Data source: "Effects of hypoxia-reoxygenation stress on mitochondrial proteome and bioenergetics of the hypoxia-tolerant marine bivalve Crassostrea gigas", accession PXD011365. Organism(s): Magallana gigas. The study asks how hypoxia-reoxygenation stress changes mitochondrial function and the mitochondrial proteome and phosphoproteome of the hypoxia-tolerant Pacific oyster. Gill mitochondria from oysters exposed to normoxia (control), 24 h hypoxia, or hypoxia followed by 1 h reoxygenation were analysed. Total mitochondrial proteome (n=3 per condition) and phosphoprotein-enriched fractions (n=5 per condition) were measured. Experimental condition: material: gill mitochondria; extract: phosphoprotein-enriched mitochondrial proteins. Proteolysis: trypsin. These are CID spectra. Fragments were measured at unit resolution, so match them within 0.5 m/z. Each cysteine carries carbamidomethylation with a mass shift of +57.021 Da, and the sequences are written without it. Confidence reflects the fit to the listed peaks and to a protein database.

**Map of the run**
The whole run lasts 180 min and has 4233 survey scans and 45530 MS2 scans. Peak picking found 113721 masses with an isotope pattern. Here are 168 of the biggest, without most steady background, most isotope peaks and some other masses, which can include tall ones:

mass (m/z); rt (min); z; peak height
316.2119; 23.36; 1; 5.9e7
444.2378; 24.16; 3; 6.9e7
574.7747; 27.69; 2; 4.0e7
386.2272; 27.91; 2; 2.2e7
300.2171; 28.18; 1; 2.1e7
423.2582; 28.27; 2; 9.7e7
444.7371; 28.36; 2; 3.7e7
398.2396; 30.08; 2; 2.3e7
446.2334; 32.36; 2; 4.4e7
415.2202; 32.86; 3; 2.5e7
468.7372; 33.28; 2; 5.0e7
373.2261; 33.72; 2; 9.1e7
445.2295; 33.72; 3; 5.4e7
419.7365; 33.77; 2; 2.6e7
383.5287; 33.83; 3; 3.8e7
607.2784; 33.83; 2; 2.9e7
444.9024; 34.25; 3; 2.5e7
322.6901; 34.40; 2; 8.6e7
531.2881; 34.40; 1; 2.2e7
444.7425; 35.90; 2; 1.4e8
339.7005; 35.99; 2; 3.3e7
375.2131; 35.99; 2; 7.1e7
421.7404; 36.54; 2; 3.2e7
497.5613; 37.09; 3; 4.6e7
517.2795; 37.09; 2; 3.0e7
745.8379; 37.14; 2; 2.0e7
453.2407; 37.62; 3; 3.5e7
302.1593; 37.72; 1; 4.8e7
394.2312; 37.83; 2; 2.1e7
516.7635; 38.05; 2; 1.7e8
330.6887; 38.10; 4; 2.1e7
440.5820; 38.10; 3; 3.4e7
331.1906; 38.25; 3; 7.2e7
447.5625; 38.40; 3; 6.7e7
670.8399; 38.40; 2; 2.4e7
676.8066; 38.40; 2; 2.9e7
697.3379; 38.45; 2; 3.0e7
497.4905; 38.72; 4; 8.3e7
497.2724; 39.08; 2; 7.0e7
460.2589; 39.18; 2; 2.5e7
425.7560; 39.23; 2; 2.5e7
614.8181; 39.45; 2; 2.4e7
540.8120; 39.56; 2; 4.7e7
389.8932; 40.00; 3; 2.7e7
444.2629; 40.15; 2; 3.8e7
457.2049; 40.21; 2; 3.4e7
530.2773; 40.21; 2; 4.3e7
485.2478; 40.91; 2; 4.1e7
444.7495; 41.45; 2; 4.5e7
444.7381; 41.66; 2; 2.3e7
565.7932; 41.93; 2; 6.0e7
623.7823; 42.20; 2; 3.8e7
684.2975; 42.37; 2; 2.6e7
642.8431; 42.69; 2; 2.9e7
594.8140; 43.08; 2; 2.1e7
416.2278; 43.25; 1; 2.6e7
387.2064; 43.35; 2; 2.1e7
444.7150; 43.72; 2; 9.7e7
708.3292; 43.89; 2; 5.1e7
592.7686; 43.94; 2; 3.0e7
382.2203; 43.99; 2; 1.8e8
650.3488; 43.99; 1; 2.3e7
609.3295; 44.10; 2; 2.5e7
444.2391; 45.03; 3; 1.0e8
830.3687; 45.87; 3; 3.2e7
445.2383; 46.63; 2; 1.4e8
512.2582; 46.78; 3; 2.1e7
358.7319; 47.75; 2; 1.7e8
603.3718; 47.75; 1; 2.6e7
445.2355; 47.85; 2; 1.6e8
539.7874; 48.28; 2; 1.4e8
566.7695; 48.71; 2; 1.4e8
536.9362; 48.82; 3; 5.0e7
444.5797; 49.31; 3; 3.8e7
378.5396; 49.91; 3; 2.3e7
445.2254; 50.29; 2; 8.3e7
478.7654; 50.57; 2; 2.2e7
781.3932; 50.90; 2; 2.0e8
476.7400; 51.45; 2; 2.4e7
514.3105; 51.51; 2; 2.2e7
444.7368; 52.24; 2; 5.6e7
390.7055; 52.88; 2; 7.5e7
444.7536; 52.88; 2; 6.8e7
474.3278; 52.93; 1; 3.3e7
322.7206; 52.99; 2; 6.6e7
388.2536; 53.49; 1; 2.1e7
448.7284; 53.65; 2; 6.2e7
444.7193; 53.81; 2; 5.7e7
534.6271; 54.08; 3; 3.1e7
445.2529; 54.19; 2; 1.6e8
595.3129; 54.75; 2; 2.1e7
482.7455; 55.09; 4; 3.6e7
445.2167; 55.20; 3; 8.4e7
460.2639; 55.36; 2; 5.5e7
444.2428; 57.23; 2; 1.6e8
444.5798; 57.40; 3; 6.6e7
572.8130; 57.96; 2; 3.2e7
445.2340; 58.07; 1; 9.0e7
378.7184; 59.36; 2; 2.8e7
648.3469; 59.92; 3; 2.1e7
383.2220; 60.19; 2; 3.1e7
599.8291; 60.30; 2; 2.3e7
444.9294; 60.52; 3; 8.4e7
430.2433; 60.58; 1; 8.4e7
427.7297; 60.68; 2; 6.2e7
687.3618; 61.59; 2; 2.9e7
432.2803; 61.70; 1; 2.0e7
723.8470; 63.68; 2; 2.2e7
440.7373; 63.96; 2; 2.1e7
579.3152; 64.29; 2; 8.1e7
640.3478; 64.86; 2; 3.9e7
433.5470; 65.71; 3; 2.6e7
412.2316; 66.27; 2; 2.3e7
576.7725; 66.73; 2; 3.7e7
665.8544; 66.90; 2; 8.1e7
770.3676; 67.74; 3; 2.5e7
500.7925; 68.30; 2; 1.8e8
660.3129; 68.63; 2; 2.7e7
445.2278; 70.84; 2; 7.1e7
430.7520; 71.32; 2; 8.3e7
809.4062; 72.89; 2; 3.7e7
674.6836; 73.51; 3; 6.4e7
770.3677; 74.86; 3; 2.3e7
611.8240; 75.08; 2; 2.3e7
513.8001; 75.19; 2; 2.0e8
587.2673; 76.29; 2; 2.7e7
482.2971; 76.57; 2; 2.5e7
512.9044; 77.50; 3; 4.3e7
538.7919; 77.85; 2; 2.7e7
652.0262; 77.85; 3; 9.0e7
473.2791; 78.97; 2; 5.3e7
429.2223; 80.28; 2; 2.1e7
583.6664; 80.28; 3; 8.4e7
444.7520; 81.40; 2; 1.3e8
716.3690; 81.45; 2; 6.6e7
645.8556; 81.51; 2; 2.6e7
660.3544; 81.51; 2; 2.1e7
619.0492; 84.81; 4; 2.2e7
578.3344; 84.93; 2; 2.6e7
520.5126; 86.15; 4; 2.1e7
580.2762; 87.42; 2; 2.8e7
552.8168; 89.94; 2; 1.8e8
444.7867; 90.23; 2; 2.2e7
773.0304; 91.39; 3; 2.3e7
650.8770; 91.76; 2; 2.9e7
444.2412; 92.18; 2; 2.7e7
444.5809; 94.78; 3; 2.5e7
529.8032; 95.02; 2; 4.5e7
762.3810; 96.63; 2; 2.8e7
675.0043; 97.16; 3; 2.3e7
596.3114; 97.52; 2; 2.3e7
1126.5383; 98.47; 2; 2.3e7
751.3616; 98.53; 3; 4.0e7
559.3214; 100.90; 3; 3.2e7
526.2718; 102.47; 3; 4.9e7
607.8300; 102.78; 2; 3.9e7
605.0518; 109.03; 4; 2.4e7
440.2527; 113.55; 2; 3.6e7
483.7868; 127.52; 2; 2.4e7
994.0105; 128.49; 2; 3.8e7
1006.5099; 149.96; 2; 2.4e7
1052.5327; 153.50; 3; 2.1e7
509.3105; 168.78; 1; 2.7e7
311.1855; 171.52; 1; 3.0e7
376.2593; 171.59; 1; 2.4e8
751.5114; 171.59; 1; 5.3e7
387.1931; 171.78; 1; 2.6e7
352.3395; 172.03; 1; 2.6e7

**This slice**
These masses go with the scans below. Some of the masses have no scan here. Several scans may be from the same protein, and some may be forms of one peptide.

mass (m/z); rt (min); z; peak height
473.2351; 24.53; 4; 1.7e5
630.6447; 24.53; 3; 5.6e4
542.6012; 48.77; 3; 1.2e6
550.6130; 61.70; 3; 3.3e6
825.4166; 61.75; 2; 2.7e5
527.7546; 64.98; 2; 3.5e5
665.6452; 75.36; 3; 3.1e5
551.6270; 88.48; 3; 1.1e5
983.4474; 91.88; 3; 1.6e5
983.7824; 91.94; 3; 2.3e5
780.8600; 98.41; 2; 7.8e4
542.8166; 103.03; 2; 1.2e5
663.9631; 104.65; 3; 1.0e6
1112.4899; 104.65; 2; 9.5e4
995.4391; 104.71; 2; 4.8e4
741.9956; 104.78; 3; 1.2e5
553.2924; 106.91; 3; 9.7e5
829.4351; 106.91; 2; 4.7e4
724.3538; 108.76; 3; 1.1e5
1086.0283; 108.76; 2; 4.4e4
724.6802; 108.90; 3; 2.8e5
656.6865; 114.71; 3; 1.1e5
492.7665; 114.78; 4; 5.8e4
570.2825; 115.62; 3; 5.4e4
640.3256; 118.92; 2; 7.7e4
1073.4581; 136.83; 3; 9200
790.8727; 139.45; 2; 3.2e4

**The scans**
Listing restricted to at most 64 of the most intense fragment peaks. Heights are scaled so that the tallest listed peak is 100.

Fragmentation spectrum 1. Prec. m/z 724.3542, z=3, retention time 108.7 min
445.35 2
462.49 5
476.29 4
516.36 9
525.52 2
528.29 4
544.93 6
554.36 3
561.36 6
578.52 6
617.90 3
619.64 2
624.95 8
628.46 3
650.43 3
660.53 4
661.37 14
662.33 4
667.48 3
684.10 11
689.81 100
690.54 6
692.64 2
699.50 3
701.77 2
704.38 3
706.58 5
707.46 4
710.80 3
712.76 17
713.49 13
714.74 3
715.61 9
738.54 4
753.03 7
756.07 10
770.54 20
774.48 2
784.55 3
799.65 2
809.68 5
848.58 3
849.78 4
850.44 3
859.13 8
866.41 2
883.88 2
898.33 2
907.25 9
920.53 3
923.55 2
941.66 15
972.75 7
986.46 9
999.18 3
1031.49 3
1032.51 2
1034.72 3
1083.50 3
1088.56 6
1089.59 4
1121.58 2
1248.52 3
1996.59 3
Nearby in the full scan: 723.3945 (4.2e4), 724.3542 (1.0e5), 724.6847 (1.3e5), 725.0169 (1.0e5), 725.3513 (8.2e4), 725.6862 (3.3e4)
Candidates, best first:
1) QIGGVVLANACGPCIGQWDR: almost certain, 98%
Source protein: Aconitate hydratase, mitochondrial (CGI_10020381, K1QMY1, Magallana gigas)
Matched peaks: 476.29 = y3; 661.37 = y5; 774.48 = y6; 1031.49 = y8; 516.36 = y8^2; 1088.56 = y9; 544.93 = y9^2; 1248.52 = y10; 624.95 = y10^2; 660.53 = y11^2; 753.03 = y13^2; 809.68 = y14^2; 859.13 = y15^2; 554.36 = b6; 667.48 = b7; 738.54 = b8; 923.55 = b10; 462.49 = b10^2; 1083.50 = b11; 699.50 = b14^2; 756.07 = b15^2; 784.55 = b16^2; 848.58 = b17^2; 941.66 = b18^2; 999.18 = b19^2; 650.43 = b7-NH3; 662.33 = y5+i; 1032.51 = y8+i; 1089.59 = y9+i

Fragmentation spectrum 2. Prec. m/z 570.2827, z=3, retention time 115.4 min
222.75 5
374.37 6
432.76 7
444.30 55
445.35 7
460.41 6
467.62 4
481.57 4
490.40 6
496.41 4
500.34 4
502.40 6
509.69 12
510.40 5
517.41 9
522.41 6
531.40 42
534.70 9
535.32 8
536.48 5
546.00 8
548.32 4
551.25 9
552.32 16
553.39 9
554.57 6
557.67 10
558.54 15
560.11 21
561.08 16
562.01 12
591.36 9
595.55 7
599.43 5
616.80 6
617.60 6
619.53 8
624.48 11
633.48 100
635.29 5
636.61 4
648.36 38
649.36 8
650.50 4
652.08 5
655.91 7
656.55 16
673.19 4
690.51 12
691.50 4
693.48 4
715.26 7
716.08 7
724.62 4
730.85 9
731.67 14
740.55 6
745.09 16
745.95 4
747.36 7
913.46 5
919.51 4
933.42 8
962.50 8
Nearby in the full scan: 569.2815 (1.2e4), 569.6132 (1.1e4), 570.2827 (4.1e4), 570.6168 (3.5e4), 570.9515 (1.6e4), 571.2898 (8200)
Candidates, best first:
1) KEPTFDPFVGFPN(deam)GR: more likely than not, 70%
2) none of these: less likely, 30%
Source protein: NADH dehydrogenase [ubiquinone] 1 beta subcomplex subunit 7 (A0A8W8MWI7, Magallana gigas), if the peptide is right
Matched peaks: 444.30 = y4; 591.36 = y5; 648.36 = y6; 747.36 = y7; 374.37 = y7^2; 496.41 = y9^2; 962.50 = b8; 531.40 = b9^2; 560.11 = b10^2; 633.48 = b11^2; 624.48 = b11-H2O^2; 445.35 = y4+i; 649.36 = y6+i

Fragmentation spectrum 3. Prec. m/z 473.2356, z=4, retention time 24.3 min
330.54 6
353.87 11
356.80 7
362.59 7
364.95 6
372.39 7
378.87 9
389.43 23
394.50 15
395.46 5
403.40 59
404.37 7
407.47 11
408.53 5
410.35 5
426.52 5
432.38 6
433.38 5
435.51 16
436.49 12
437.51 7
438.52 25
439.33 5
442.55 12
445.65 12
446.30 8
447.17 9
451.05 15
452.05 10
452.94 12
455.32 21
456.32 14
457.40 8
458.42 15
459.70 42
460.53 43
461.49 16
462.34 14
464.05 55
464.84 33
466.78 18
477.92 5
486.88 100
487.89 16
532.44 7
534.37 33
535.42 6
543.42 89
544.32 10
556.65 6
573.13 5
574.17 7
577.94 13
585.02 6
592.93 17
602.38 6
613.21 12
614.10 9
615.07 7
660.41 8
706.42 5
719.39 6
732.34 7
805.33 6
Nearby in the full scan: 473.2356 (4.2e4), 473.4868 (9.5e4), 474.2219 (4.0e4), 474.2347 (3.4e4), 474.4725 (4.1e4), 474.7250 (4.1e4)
Candidates, best first:
1) ASHPGQQVLGTASADHSAR: almost certain, 99%
Source protein: WD repeat-containing protein 37 (A0A8W8NCQ2, Magallana gigas)
Matched peaks: 458.42 = y9^2; 486.88 = y10^2; 543.42 = y11^2; 592.93 = y12^2; 438.52 = y13^3; 706.42 = b7; 353.87 = b7^2; 805.33 = b8; 403.40 = b8^2; 459.70 = b9^2

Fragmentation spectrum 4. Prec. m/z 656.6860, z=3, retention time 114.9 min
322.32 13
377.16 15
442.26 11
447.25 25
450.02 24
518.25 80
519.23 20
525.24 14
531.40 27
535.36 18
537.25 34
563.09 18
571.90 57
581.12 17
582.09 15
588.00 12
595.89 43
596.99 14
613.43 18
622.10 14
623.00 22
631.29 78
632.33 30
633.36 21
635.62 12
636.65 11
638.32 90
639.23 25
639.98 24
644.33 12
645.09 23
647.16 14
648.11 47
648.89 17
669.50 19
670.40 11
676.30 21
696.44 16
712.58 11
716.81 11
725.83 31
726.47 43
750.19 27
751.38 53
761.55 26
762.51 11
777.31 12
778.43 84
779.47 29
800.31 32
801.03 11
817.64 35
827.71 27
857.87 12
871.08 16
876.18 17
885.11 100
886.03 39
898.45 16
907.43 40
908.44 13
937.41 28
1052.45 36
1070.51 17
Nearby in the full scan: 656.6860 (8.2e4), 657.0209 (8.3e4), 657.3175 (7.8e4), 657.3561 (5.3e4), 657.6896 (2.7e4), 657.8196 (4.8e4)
Candidates, best first:
1) AKDLNKEVYEFLATAGAK: almost certain, 99%
Source protein: Aconitate hydratase, mitochondrial (CGI_10020381, K1QMY1, Magallana gigas)
Matched peaks: 447.25 = y5; 518.25 = y6; 631.29 = y7; 778.43 = y8; 907.43 = y9; 1070.51 = y10; 827.71 = y15^2; 885.11 = y16^2; 898.45 = b8; 450.02 = b8^2; 531.40 = b9^2; 595.89 = b10^2; 669.50 = b11^2; 725.83 = b12^2; 761.55 = b13^2; 525.24 = b5-NH3; 716.81 = b12-H2O^2; 876.18 = b16^2 or y16-H2O^2; 519.23 = y6+i; 632.33 = y7+i; 779.47 = y8+i; 908.44 = y9+i

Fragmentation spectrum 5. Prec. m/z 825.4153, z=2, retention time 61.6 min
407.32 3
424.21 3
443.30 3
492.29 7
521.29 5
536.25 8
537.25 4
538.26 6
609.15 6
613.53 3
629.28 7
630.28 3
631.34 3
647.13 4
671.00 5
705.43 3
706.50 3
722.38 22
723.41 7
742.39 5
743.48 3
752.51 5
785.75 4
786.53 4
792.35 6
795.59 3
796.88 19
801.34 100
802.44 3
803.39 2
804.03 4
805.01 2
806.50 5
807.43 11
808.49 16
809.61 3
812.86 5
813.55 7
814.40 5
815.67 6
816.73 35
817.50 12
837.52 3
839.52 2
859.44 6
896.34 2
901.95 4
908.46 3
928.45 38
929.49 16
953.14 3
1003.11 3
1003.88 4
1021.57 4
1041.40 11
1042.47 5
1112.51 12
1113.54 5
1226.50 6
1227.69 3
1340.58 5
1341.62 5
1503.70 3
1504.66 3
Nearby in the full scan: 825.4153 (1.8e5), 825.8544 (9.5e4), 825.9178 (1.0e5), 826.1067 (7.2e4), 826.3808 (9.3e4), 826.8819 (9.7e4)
Candidates, best first:
1) ATNRGELADLANNYK: almost certain, 99%
Source protein: Aconitate hydratase, mitochondrial (CGI_10020381, K1QMY1, Magallana gigas)
Matched peaks: 424.21 = y3; 538.26 = y4; 609.15 = y5; 722.38 = y6; 837.52 = y7; 908.46 = y8; 1021.57 = y9; 443.30 = b4; 629.28 = b6; 742.39 = b7; 813.55 = b8; 928.45 = b9; 1041.40 = b10; 1112.51 = b11; 1226.50 = b12; 1340.58 = b13; 1503.70 = b14; 705.43 = y6-NH3; 816.73 = p-H2O^2; 630.28 = b6+i; 723.41 = y6+i; 743.48 = b7+i; 814.40 = b8+i; 929.49 = b9+i; 1042.47 = b10+i; 1113.54 = b11+i; 1227.69 = b12+i; 1341.62 = b13+i; 1504.66 = b14+i

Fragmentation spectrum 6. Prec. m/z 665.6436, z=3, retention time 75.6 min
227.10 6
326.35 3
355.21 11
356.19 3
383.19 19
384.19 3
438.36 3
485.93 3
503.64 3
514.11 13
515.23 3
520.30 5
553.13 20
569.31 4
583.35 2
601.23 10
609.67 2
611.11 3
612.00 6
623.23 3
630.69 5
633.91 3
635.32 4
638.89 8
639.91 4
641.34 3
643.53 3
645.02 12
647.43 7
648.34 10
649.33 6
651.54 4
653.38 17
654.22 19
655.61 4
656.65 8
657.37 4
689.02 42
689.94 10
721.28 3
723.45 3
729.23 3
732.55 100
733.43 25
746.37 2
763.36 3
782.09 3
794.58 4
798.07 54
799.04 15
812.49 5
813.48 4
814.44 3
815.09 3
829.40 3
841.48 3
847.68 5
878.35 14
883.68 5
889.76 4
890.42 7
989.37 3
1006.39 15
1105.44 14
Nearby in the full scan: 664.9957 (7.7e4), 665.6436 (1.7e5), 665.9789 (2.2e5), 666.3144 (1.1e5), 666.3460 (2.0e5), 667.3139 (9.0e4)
Candidates, best first: unknown

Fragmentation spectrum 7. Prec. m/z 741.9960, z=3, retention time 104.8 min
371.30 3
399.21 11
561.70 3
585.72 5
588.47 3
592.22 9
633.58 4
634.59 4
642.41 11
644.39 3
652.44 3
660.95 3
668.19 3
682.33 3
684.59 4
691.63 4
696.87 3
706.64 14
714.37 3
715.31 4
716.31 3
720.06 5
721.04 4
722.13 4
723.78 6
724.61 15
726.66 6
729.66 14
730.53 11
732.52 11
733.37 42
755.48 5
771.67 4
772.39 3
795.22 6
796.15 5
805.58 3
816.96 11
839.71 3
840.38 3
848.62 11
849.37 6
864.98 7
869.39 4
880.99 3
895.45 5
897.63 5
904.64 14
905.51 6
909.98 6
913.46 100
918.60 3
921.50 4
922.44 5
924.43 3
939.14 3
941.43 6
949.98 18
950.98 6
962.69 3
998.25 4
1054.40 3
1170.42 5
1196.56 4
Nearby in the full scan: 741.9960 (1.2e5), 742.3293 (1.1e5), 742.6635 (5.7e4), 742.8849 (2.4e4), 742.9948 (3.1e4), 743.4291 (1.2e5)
Candidates, best first:
1) ANNVPWCVIGDENYGEGSSR: almost certain, 99%
Source protein: Aconitate hydratase, mitochondrial (CGI_10020381, K1QMY1, Magallana gigas)
Matched peaks: 592.22 = y6; 755.48 = y7; 869.39 = y8; 1170.42 = y11; 585.72 = y11^2; 642.41 = y12^2; 864.98 = y15^2; 913.46 = y16^2; 399.21 = b4; 682.33 = b6; 941.43 = b8; 1054.40 = b9; 816.96 = b14^2; 904.64 = y16-H2O^2; 924.43 = b8-NH3

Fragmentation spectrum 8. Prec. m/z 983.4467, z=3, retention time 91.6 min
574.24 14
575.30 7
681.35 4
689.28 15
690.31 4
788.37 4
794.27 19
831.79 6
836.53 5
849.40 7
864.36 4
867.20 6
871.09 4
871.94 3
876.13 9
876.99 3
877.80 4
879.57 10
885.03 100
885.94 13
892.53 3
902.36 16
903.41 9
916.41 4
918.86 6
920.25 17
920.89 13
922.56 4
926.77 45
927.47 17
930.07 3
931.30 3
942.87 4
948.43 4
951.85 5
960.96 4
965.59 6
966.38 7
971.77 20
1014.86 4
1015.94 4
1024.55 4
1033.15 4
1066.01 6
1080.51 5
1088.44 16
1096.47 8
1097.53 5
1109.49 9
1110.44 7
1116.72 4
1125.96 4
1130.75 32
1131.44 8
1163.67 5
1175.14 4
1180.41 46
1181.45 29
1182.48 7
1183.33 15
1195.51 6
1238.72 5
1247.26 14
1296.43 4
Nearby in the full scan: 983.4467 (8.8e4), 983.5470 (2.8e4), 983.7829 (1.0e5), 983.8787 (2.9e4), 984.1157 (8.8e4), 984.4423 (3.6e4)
Candidates, best first:
1) GFDPGQDTYQAPPADGSGVSVNVDPNSTR: highly likely, 90%
Source protein: Aconitate hydratase, mitochondrial (CGI_10020381, K1QMY1, Magallana gigas)
Matched peaks: 574.24 = y5; 689.28 = y6; 788.37 = y7; 902.36 = y8; 1088.44 = y10; 836.53 = y17^2; 885.03 = y18^2; 920.25 = y19^2; 1066.01 = y21^2; 1109.49 = b10; 1180.41 = b11; 1130.75 = b23^2; 575.30 = y5+i; 690.31 = y6+i; 903.41 = y8+i; 1110.44 = b10+i; 1181.45 = b11+i

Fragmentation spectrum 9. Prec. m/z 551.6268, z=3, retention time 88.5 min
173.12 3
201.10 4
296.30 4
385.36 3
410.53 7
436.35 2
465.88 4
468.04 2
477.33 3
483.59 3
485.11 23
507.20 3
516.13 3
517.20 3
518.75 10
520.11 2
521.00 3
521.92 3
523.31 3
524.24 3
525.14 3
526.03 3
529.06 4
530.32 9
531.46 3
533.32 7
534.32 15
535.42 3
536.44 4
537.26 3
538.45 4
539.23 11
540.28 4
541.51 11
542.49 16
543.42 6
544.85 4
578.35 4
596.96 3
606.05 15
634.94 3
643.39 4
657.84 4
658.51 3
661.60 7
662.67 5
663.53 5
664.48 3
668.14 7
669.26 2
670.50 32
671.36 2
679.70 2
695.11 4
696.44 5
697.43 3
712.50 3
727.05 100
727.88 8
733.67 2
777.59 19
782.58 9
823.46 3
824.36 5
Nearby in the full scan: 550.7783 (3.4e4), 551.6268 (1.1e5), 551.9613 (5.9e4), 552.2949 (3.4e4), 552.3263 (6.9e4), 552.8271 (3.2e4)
Candidates, best first:
1) VTLEEM(ox)DAHLLPLR: almost certain, 99%
Source protein: NADH dehydrogenase [ubiquinone] 1 beta subcomplex subunit 7 (A0A8W8MWI7, Magallana gigas)
Matched peaks: 385.36 = y3; 541.51 = y9^2; 606.05 = y10^2; 670.50 = y11^2; 727.05 = y12^2; 485.11 = y12^3; 777.59 = y13^2; 518.75 = y13^3; 201.10 = b2; 173.12 = a2

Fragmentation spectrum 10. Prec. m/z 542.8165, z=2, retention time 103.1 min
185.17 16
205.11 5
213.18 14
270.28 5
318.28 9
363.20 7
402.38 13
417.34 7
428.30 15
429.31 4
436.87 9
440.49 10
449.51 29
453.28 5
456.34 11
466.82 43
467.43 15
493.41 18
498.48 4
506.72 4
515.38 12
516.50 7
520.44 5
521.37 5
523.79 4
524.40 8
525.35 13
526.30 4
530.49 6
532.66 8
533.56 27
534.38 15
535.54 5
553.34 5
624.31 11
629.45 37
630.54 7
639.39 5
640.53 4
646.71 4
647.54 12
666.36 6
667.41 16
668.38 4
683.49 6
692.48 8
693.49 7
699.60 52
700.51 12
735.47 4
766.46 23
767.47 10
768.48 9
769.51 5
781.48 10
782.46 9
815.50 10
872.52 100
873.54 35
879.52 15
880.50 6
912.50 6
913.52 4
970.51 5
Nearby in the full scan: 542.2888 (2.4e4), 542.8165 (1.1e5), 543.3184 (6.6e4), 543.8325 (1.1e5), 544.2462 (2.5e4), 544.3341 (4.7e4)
Candidates, best first:
1) VLGWNINLR: almost certain, 99%
Source protein: WD repeat-containing protein 37 (A0A8W8NCQ2, Magallana gigas)
Matched peaks: 402.38 = y3; 515.38 = y4; 629.45 = y5; 815.50 = y6; 872.52 = y7; 436.87 = y7^2; 493.41 = y8^2; 213.18 = b2; 456.34 = b4; 683.49 = b6; 553.34 = b5-NH3; 666.36 = b6-NH3; 185.17 = a2; 630.54 = y5+i; 873.54 = y7+i

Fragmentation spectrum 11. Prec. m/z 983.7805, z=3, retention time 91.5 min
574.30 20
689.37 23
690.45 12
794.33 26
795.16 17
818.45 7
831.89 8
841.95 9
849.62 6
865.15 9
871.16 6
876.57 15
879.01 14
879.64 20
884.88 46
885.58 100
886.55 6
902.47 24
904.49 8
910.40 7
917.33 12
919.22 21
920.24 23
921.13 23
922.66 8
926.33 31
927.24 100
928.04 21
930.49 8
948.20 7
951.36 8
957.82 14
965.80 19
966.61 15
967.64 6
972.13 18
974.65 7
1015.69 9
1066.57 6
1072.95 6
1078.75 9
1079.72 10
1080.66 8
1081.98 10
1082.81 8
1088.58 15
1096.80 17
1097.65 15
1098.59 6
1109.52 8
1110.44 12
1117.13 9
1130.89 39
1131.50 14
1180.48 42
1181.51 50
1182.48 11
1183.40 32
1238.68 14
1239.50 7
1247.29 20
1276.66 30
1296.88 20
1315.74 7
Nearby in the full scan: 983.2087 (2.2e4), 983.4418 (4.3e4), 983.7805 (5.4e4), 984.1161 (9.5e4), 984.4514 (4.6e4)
Candidates, best first:
1) GFDPGQDTYQAPPADGSGVSVNVDPNSTR selected as M+1: more likely than not, 70%
2) GFDPGQDTYQ(deam)APPADGSGVSVNVDPNSTR: less likely, 20%
3) none of these: less likely, 10%
Source protein: Aconitate hydratase, mitochondrial (CGI_10020381, K1QMY1, Magallana gigas)
Matched peaks (best match): 574.30 = y5; 689.37 = y6; 902.47 = y8; 1088.58 = y10; 884.88 = y18^2; 818.45 = b8; 1109.52 = b10; 1180.48 = b11; 974.65 = b20^2; 1130.89 = b23^2; 690.45 = y6+i

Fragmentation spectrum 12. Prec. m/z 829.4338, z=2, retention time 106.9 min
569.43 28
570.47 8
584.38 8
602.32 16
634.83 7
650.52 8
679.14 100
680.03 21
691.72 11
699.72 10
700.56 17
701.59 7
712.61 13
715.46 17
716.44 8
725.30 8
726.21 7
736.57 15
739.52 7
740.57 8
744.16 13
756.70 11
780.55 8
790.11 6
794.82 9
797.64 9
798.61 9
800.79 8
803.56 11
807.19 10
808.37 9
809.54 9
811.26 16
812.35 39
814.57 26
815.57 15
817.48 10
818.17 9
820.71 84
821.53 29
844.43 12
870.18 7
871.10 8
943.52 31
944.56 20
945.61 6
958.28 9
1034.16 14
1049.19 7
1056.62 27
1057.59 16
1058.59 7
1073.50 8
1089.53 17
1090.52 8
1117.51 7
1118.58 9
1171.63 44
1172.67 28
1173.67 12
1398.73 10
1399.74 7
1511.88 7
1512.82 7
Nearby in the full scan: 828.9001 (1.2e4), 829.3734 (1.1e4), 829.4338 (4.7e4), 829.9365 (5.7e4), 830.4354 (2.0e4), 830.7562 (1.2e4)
Candidates, best first:
1) WDGKDIENMPVLIK: almost certain, 99%
Source protein: Aconitate hydratase, mitochondrial (CGI_10020381, K1QMY1, Magallana gigas)
Matched peaks: 569.43 = y5; 700.56 = y6; 814.57 = y7; 943.52 = y8; 1056.62 = y9; 1171.63 = y10; 650.52 = y11^2; 679.14 = y12^2; 736.57 = y13^2; 602.32 = b5; 715.46 = b6; 844.43 = b7; 1089.53 = b9; 1398.73 = b12; 1511.88 = b13; 584.38 = b5-H2O; 820.71 = p-H2O^2; 570.47 = y5+i; 701.59 = y6+i; 716.44 = b6+i; 815.57 = y7+i; 944.56 = y8+i; 1057.59 = y9+i; 1090.52 = b9+i; 1172.67 = y10+i; 1399.74 = b12+i; 1512.82 = b13+i

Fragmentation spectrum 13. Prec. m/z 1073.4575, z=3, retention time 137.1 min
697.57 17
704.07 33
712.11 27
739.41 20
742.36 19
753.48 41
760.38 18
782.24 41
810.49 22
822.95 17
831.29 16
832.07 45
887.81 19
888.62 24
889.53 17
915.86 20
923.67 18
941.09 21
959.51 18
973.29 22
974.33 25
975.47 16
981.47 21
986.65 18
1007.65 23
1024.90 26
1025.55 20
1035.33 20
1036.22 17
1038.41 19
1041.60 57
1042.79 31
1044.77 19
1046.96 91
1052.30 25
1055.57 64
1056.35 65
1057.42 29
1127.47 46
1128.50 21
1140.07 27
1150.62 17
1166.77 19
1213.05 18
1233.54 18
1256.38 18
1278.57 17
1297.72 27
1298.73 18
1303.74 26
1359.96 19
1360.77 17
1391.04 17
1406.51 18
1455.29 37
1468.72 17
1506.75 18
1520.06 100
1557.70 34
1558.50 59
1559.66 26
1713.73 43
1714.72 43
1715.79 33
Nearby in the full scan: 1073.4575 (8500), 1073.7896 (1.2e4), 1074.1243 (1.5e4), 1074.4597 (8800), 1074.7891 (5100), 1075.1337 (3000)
Candidates, best first: no peptide assigned

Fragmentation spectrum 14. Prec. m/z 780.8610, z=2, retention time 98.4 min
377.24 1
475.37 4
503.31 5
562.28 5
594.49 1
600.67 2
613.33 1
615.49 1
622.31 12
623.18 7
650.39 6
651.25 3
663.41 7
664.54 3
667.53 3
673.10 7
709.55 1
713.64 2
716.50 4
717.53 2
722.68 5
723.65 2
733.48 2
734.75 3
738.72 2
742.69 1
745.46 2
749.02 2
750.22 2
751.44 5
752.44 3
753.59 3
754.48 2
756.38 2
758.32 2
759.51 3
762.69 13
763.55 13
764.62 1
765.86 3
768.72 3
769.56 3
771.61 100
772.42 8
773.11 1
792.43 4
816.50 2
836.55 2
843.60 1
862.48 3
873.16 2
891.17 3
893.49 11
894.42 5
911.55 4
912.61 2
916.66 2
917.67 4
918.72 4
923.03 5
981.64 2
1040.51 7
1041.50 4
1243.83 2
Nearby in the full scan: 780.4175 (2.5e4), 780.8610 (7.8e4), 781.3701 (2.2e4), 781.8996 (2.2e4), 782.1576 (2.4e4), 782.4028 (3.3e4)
Candidates, best first: no confident match

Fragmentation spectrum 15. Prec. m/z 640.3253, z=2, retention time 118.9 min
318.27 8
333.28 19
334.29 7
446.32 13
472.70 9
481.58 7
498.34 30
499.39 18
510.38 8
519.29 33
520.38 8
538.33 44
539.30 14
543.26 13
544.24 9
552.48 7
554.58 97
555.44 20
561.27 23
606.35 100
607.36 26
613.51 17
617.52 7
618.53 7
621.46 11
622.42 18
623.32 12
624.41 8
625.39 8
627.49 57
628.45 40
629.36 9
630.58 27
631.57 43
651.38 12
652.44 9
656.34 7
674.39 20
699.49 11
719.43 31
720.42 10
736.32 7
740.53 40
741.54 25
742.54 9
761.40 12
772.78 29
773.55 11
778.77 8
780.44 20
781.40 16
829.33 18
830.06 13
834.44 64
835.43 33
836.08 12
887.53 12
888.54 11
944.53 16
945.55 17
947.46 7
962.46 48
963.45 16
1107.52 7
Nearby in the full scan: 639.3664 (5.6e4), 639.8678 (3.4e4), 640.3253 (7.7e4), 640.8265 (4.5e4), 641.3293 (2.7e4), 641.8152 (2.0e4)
Candidates, best first:
1) FGIQDISWTGR: almost certain, 99%
Source protein: ABC1 atypical kinase-like domain-containing protein (A0A8W8MYX9, Magallana gigas)
Matched peaks: 333.28 = y3; 519.29 = y4; 606.35 = y5; 719.43 = y6; 834.44 = y7; 962.46 = y8; 538.33 = y9^2; 318.27 = b3; 446.32 = b4; 561.27 = b5; 674.39 = b6; 761.40 = b7; 947.46 = b8; 944.53 = y8-H2O; 543.26 = b5-H2O; 656.34 = b6-H2O; 631.57 = p-H2O^2; 520.38 = y4+i; 607.36 = y5+i; 720.42 = y6+i; 835.43 = y7+i; 963.45 = y8+i

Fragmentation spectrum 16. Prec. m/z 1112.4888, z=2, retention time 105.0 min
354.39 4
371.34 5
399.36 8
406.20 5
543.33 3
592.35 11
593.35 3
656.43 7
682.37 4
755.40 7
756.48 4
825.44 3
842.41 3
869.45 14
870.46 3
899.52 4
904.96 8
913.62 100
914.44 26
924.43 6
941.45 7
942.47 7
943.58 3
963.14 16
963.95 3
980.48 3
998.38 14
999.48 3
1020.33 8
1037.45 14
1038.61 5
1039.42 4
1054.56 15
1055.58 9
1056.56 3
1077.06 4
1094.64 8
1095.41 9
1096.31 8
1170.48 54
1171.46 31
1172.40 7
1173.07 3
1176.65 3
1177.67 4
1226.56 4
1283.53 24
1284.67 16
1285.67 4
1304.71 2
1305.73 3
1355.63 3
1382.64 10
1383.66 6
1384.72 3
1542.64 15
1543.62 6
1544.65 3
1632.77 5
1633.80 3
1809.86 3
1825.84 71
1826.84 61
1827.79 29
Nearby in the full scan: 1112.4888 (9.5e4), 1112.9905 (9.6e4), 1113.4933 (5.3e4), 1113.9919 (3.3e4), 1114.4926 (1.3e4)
Same neutral mass as scan 7, in a different charge state and at about the same time. The peaks in common include that scan's b6, b8, b9, y6, y7, y8, y11 and y16^2.
Candidates, best first:
1) ANNVPWCVIGDENYGEGSSR: almost certain, 99%
Source protein: Aconitate hydratase, mitochondrial (CGI_10020381, K1QMY1, Magallana gigas)
Matched peaks: 406.20 = y4; 592.35 = y6; 755.40 = y7; 869.45 = y8; 998.38 = y9; 1170.48 = y11; 1283.53 = y12; 1382.64 = y13; 1542.64 = y14; 1825.84 = y16; 913.62 = y16^2; 963.14 = y17^2; 1020.33 = y18^2; 1077.06 = y19^2; 399.36 = b4; 682.37 = b6; 842.41 = b7; 941.45 = b8; 1054.56 = b9; 1226.56 = b11; 1355.63 = b12; 1632.77 = b14; 980.48 = y9-H2O; 1095.41 = y10-H2O; 825.44 = b7-NH3; 924.43 = b8-NH3; 1037.45 = b9-NH3; 1094.64 = b10-NH3; 371.34 = a4; 593.35 = y6+i; 756.48 = y7+i; 870.46 = y8+i; 999.48 = y9+i; 1038.61 = b9-NH3+i; 1055.58 = b9+i; 1096.31 = y10-H2O+i; 1171.46 = y11+i; 1284.67 = y12+i; 1383.66 = y13+i; 1543.62 = y14+i; 1633.80 = b14+i; 1826.84 = y16+i

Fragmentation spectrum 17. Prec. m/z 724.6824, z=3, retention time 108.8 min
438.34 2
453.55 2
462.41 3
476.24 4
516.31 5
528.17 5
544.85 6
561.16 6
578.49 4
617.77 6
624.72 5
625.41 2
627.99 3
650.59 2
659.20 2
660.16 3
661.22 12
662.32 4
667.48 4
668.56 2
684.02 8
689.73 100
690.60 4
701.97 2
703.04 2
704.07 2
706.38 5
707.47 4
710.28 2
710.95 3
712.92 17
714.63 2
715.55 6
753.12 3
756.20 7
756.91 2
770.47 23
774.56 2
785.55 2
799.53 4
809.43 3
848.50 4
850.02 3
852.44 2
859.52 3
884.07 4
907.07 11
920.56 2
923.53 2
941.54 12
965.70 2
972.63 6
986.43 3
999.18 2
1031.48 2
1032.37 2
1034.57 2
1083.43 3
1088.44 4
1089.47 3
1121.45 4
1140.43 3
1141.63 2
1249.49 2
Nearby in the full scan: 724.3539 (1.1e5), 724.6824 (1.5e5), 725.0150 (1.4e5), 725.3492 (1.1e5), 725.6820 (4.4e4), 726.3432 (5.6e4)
Candidates, best first:
1) QIGGVVLANACGPCIGQWDR selected as M+1: about even, 45%
2) QIGGVVLAN(deam)ACGPCIGQWDR: less likely, 20%
3) Q(deam)IGGVVLANACGPCIGQWDR: less likely, 5%
4) QIGGVVLANACGPCIGQ(deam)WDR: less likely, 5%
5) none of these: less likely, 25%
Source protein: Aconitate hydratase, mitochondrial (CGI_10020381, K1QMY1, Magallana gigas), if the peptide is right
Matched peaks (best match): 476.24 = y3; 661.22 = y5; 1031.48 = y8; 1088.44 = y9; 624.72 = y10^2; 809.43 = y14^2; 667.48 = b7; 852.44 = b9; 923.53 = b10; 462.41 = b10^2; 1083.43 = b11; 1140.43 = b12; 848.50 = b17^2; 941.54 = b18^2; 662.32 = y5+i; 668.56 = b7+i; 1032.37 = y8+i; 1089.47 = y9+i

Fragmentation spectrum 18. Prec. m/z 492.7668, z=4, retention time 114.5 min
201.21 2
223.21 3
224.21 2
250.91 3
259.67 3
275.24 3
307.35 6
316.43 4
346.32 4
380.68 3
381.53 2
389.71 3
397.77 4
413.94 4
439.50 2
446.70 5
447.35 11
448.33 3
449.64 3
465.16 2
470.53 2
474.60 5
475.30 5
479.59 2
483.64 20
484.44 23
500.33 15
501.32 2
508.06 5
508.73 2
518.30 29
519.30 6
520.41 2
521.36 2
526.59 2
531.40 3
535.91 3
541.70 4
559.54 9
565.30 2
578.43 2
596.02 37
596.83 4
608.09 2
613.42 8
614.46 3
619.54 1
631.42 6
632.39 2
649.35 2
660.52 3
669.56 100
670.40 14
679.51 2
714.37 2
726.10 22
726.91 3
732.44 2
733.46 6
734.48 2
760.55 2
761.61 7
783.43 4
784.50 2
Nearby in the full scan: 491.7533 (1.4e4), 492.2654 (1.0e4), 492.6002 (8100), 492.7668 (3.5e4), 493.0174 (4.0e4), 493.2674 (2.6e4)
The same neutral mass as scan 4, at another charge and at about the same time. Shared peaks include scan 4's b9^2, b10^2, b11^2, b12^2, y5, y6 and y7.
Candidates, best first:
1) AKDLNKEVYEFLATAGAK: almost certain, 99%
Source protein: Aconitate hydratase, mitochondrial (CGI_10020381, K1QMY1, Magallana gigas)
Matched peaks: 275.24 = y3; 346.32 = y4; 447.35 = y5; 518.30 = y6; 631.42 = y7; 531.40 = b9^2; 596.02 = b10^2; 669.56 = b11^2; 726.10 = b12^2; 484.44 = b12^3; 500.33 = y6-H2O; 613.42 = y7-H2O; 559.54 = b15-H2O^3; 448.33 = y5+i; 519.30 = y6+i; 632.39 = y7+i

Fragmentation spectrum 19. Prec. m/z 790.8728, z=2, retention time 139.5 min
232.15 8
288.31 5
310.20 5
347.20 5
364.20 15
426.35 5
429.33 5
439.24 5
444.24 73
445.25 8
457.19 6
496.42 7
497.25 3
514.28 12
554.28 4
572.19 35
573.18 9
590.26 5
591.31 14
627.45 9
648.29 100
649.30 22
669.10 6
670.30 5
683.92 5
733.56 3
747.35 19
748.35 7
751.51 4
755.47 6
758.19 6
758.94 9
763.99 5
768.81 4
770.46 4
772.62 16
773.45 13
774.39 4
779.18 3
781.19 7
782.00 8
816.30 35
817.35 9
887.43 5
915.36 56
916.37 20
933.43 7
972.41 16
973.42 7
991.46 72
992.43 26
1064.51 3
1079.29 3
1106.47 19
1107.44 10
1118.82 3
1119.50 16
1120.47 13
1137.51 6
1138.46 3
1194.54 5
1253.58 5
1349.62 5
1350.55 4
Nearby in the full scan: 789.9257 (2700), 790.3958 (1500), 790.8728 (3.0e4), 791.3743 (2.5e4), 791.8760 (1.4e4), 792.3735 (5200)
Candidates, best first:
1) EPTFDPFVGFPN(deam)GR: almost certain, 99%
Source protein: NADH dehydrogenase [ubiquinone] 1 beta subcomplex subunit 7 (A0A8W8MWI7, Magallana gigas)
Matched peaks: 232.15 = y2; 347.20 = y3; 444.24 = y4; 591.31 = y5; 648.29 = y6; 747.35 = y7; 991.46 = y9; 496.42 = y9^2; 1106.47 = y10; 1253.58 = y11; 627.45 = y11^2; 590.26 = b5; 933.43 = b8; 1137.51 = b10; 1349.62 = b12; 310.20 = b3-H2O; 457.19 = b4-H2O; 572.19 = b5-H2O; 816.30 = b7-H2O; 915.36 = b8-H2O; 972.41 = b9-H2O; 1119.50 = b10-H2O; 782.00 = p-H2O^2; 445.25 = y4+i; 573.18 = b5-H2O+i; 649.30 = y6+i; 748.35 = y7+i; 817.35 = b7-H2O+i; 916.37 = b8-H2O+i; 973.42 = b9-H2O+i; 992.43 = y9+i; 1107.44 = y10+i; 1120.47 = b10-H2O+i; 1138.46 = b10+i; 1350.55 = b12+i

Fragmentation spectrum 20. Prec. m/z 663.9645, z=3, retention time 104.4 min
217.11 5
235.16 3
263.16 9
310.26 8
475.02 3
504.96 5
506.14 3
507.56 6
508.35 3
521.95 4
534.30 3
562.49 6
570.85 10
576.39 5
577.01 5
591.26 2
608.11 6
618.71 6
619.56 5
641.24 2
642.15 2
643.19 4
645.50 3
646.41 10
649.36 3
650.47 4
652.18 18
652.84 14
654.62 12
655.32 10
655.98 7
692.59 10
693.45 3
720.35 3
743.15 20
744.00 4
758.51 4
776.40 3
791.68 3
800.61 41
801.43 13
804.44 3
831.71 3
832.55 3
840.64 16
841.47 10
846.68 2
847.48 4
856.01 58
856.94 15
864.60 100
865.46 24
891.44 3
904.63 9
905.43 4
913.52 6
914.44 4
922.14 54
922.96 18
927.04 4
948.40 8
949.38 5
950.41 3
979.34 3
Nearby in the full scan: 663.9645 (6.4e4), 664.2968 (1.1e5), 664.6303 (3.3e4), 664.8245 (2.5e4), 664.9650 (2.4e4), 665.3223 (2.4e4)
Candidates, best first:
1) FDQDTFIDYDKYEYK: almost certain, 99%
Source protein: Aconitate hydratase, mitochondrial (CGI_10020381, K1QMY1, Magallana gigas)
Matched peaks: 310.26 = y2; 504.96 = y7^2; 562.49 = y8^2; 692.59 = y10^2; 743.15 = y11^2; 800.61 = y12^2; 864.60 = y13^2; 922.14 = y14^2; 263.16 = b2; 776.40 = b12^2; 840.64 = b13^2; 235.16 = a2

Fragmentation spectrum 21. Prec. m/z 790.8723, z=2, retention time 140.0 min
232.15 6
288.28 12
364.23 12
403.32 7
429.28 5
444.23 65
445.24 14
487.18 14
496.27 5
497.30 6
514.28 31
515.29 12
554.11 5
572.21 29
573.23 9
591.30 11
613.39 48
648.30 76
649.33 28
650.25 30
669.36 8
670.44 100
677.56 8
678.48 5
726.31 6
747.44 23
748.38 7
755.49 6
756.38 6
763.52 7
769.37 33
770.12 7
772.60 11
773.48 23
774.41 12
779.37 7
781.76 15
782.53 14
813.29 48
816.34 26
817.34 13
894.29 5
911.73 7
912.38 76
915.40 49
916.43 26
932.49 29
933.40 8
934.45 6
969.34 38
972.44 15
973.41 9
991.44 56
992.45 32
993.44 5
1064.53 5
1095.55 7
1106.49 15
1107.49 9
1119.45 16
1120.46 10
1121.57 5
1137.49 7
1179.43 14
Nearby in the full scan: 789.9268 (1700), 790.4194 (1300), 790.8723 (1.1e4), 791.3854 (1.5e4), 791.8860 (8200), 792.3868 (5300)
The same precursor as scan 19. Shared peaks include that scan's y2, y4, y5, y6, y7, y9, y9^2 and y10.
Candidates, best first:
1) EPTFDPFVGFPN(deam)GR: highly likely, 95%
Source protein: NADH dehydrogenase [ubiquinone] 1 beta subcomplex subunit 7 (A0A8W8MWI7, Magallana gigas)
Matched peaks: 232.15 = y2; 444.23 = y4; 591.30 = y5; 648.30 = y6; 747.44 = y7; 991.44 = y9; 496.27 = y9^2; 1106.49 = y10; 726.31 = y13^2; 1137.49 = b10; 572.21 = b5-H2O; 669.36 = b6-H2O; 816.34 = b7-H2O; 915.40 = b8-H2O; 972.44 = b9-H2O; 1119.45 = b10-H2O; 781.76 = p-H2O^2; 445.24 = y4+i; 649.33 = y6+i; 748.38 = y7+i; 817.34 = b7-H2O+i; 916.43 = b8-H2O+i; 973.41 = b9-H2O+i; 992.45 = y9+i; 1107.49 = y10+i; 1120.46 = b10-H2O+i

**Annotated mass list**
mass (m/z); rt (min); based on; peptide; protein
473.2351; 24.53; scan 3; ASHPGQQVLGTASADHSAR; WD repeat-containing protein 37 (A0A8W8NCQ2)
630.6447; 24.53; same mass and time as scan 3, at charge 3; ASHPGQQVLGTASADHSAR; WD repeat-containing protein 37 (A0A8W8NCQ2)
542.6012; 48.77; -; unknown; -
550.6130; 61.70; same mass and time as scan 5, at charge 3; ATNRGELADLANNYK; Aconitate hydratase, mitochondrial (K1QMY1)
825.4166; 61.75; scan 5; ATNRGELADLANNYK; Aconitate hydratase, mitochondrial (K1QMY1)
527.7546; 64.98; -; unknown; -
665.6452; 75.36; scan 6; unknown; -
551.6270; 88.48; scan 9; VTLEEM(ox)DAHLLPLR; NADH dehydrogenase [ubiquinone] 1 beta subcomplex subunit 7 (A0A8W8MWI7)
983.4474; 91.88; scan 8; GFDPGQDTYQAPPADGSGVSVNVDPNSTR; Aconitate hydratase, mitochondrial (K1QMY1)
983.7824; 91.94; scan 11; GFDPGQDTYQAPPADGSGVSVNVDPNSTR selected as M+1 (uncertain); Aconitate hydratase, mitochondrial (K1QMY1)
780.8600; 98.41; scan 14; unknown; -
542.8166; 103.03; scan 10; VLGWNINLR; WD repeat-containing protein 37 (A0A8W8NCQ2)
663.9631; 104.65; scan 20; FDQDTFIDYDKYEYK; Aconitate hydratase, mitochondrial (K1QMY1)
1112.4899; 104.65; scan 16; ANNVPWCVIGDENYGEGSSR; Aconitate hydratase, mitochondrial (K1QMY1)
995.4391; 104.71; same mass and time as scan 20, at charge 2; FDQDTFIDYDKYEYK; Aconitate hydratase, mitochondrial (K1QMY1)
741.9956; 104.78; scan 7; ANNVPWCVIGDENYGEGSSR; Aconitate hydratase, mitochondrial (K1QMY1)
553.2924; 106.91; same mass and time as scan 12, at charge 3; WDGKDIENMPVLIK; Aconitate hydratase, mitochondrial (K1QMY1)
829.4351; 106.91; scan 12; WDGKDIENMPVLIK; Aconitate hydratase, mitochondrial (K1QMY1)
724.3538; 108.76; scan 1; QIGGVVLANACGPCIGQWDR; Aconitate hydratase, mitochondrial (K1QMY1)
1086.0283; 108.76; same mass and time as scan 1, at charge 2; QIGGVVLANACGPCIGQWDR; Aconitate hydratase, mitochondrial (K1QMY1)
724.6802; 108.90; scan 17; QIGGVVLANACGPCIGQWDR selected as M+1 (only a guess); Aconitate hydratase, mitochondrial (K1QMY1), if the peptide is right
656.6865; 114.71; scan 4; AKDLNKEVYEFLATAGAK; Aconitate hydratase, mitochondrial (K1QMY1)
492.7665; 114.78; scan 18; AKDLNKEVYEFLATAGAK; Aconitate hydratase, mitochondrial (K1QMY1)
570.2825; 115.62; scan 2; KEPTFDPFVGFPN(deam)GR (uncertain); NADH dehydrogenase [ubiquinone] 1 beta subcomplex subunit 7 (A0A8W8MWI7), if the peptide is right
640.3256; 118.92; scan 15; FGIQDISWTGR; ABC1 atypical kinase-like domain-containing protein (A0A8W8MYX9)
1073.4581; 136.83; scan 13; unknown; -
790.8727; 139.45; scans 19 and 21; EPTFDPFVGFPN(deam)GR; NADH dehydrogenase [ubiquinone] 1 beta subcomplex subunit 7 (A0A8W8MWI7)

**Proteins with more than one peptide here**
- Scans 1, 4, 5, 7, 8, 11, 12, 16, 18 and 20: 7 peptides of Aconitate hydratase, mitochondrial (CGI_10020381, K1QMY1, Magallana gigas). These scans cover residues 38-52, 144-161, 310-324, 439-458, 537-565, 575-588 and 653-672 of its 783 residues. Scan 17 may belong here too.
- Scans 3 and 10: 2 peptides of WD repeat-containing protein 37 (A0A8W8NCQ2, Magallana gigas). These scans cover residues 166-184 and 483-491 of its 494 residues.
- Scans 9, 19 and 21: 2 peptides of NADH dehydrogenase [ubiquinone] 1 beta subcomplex subunit 7 (A0A8W8MWI7, Magallana gigas). These scans cover residues 25-38 and 45-58 of its 128 residues. Scan 2 may belong here too.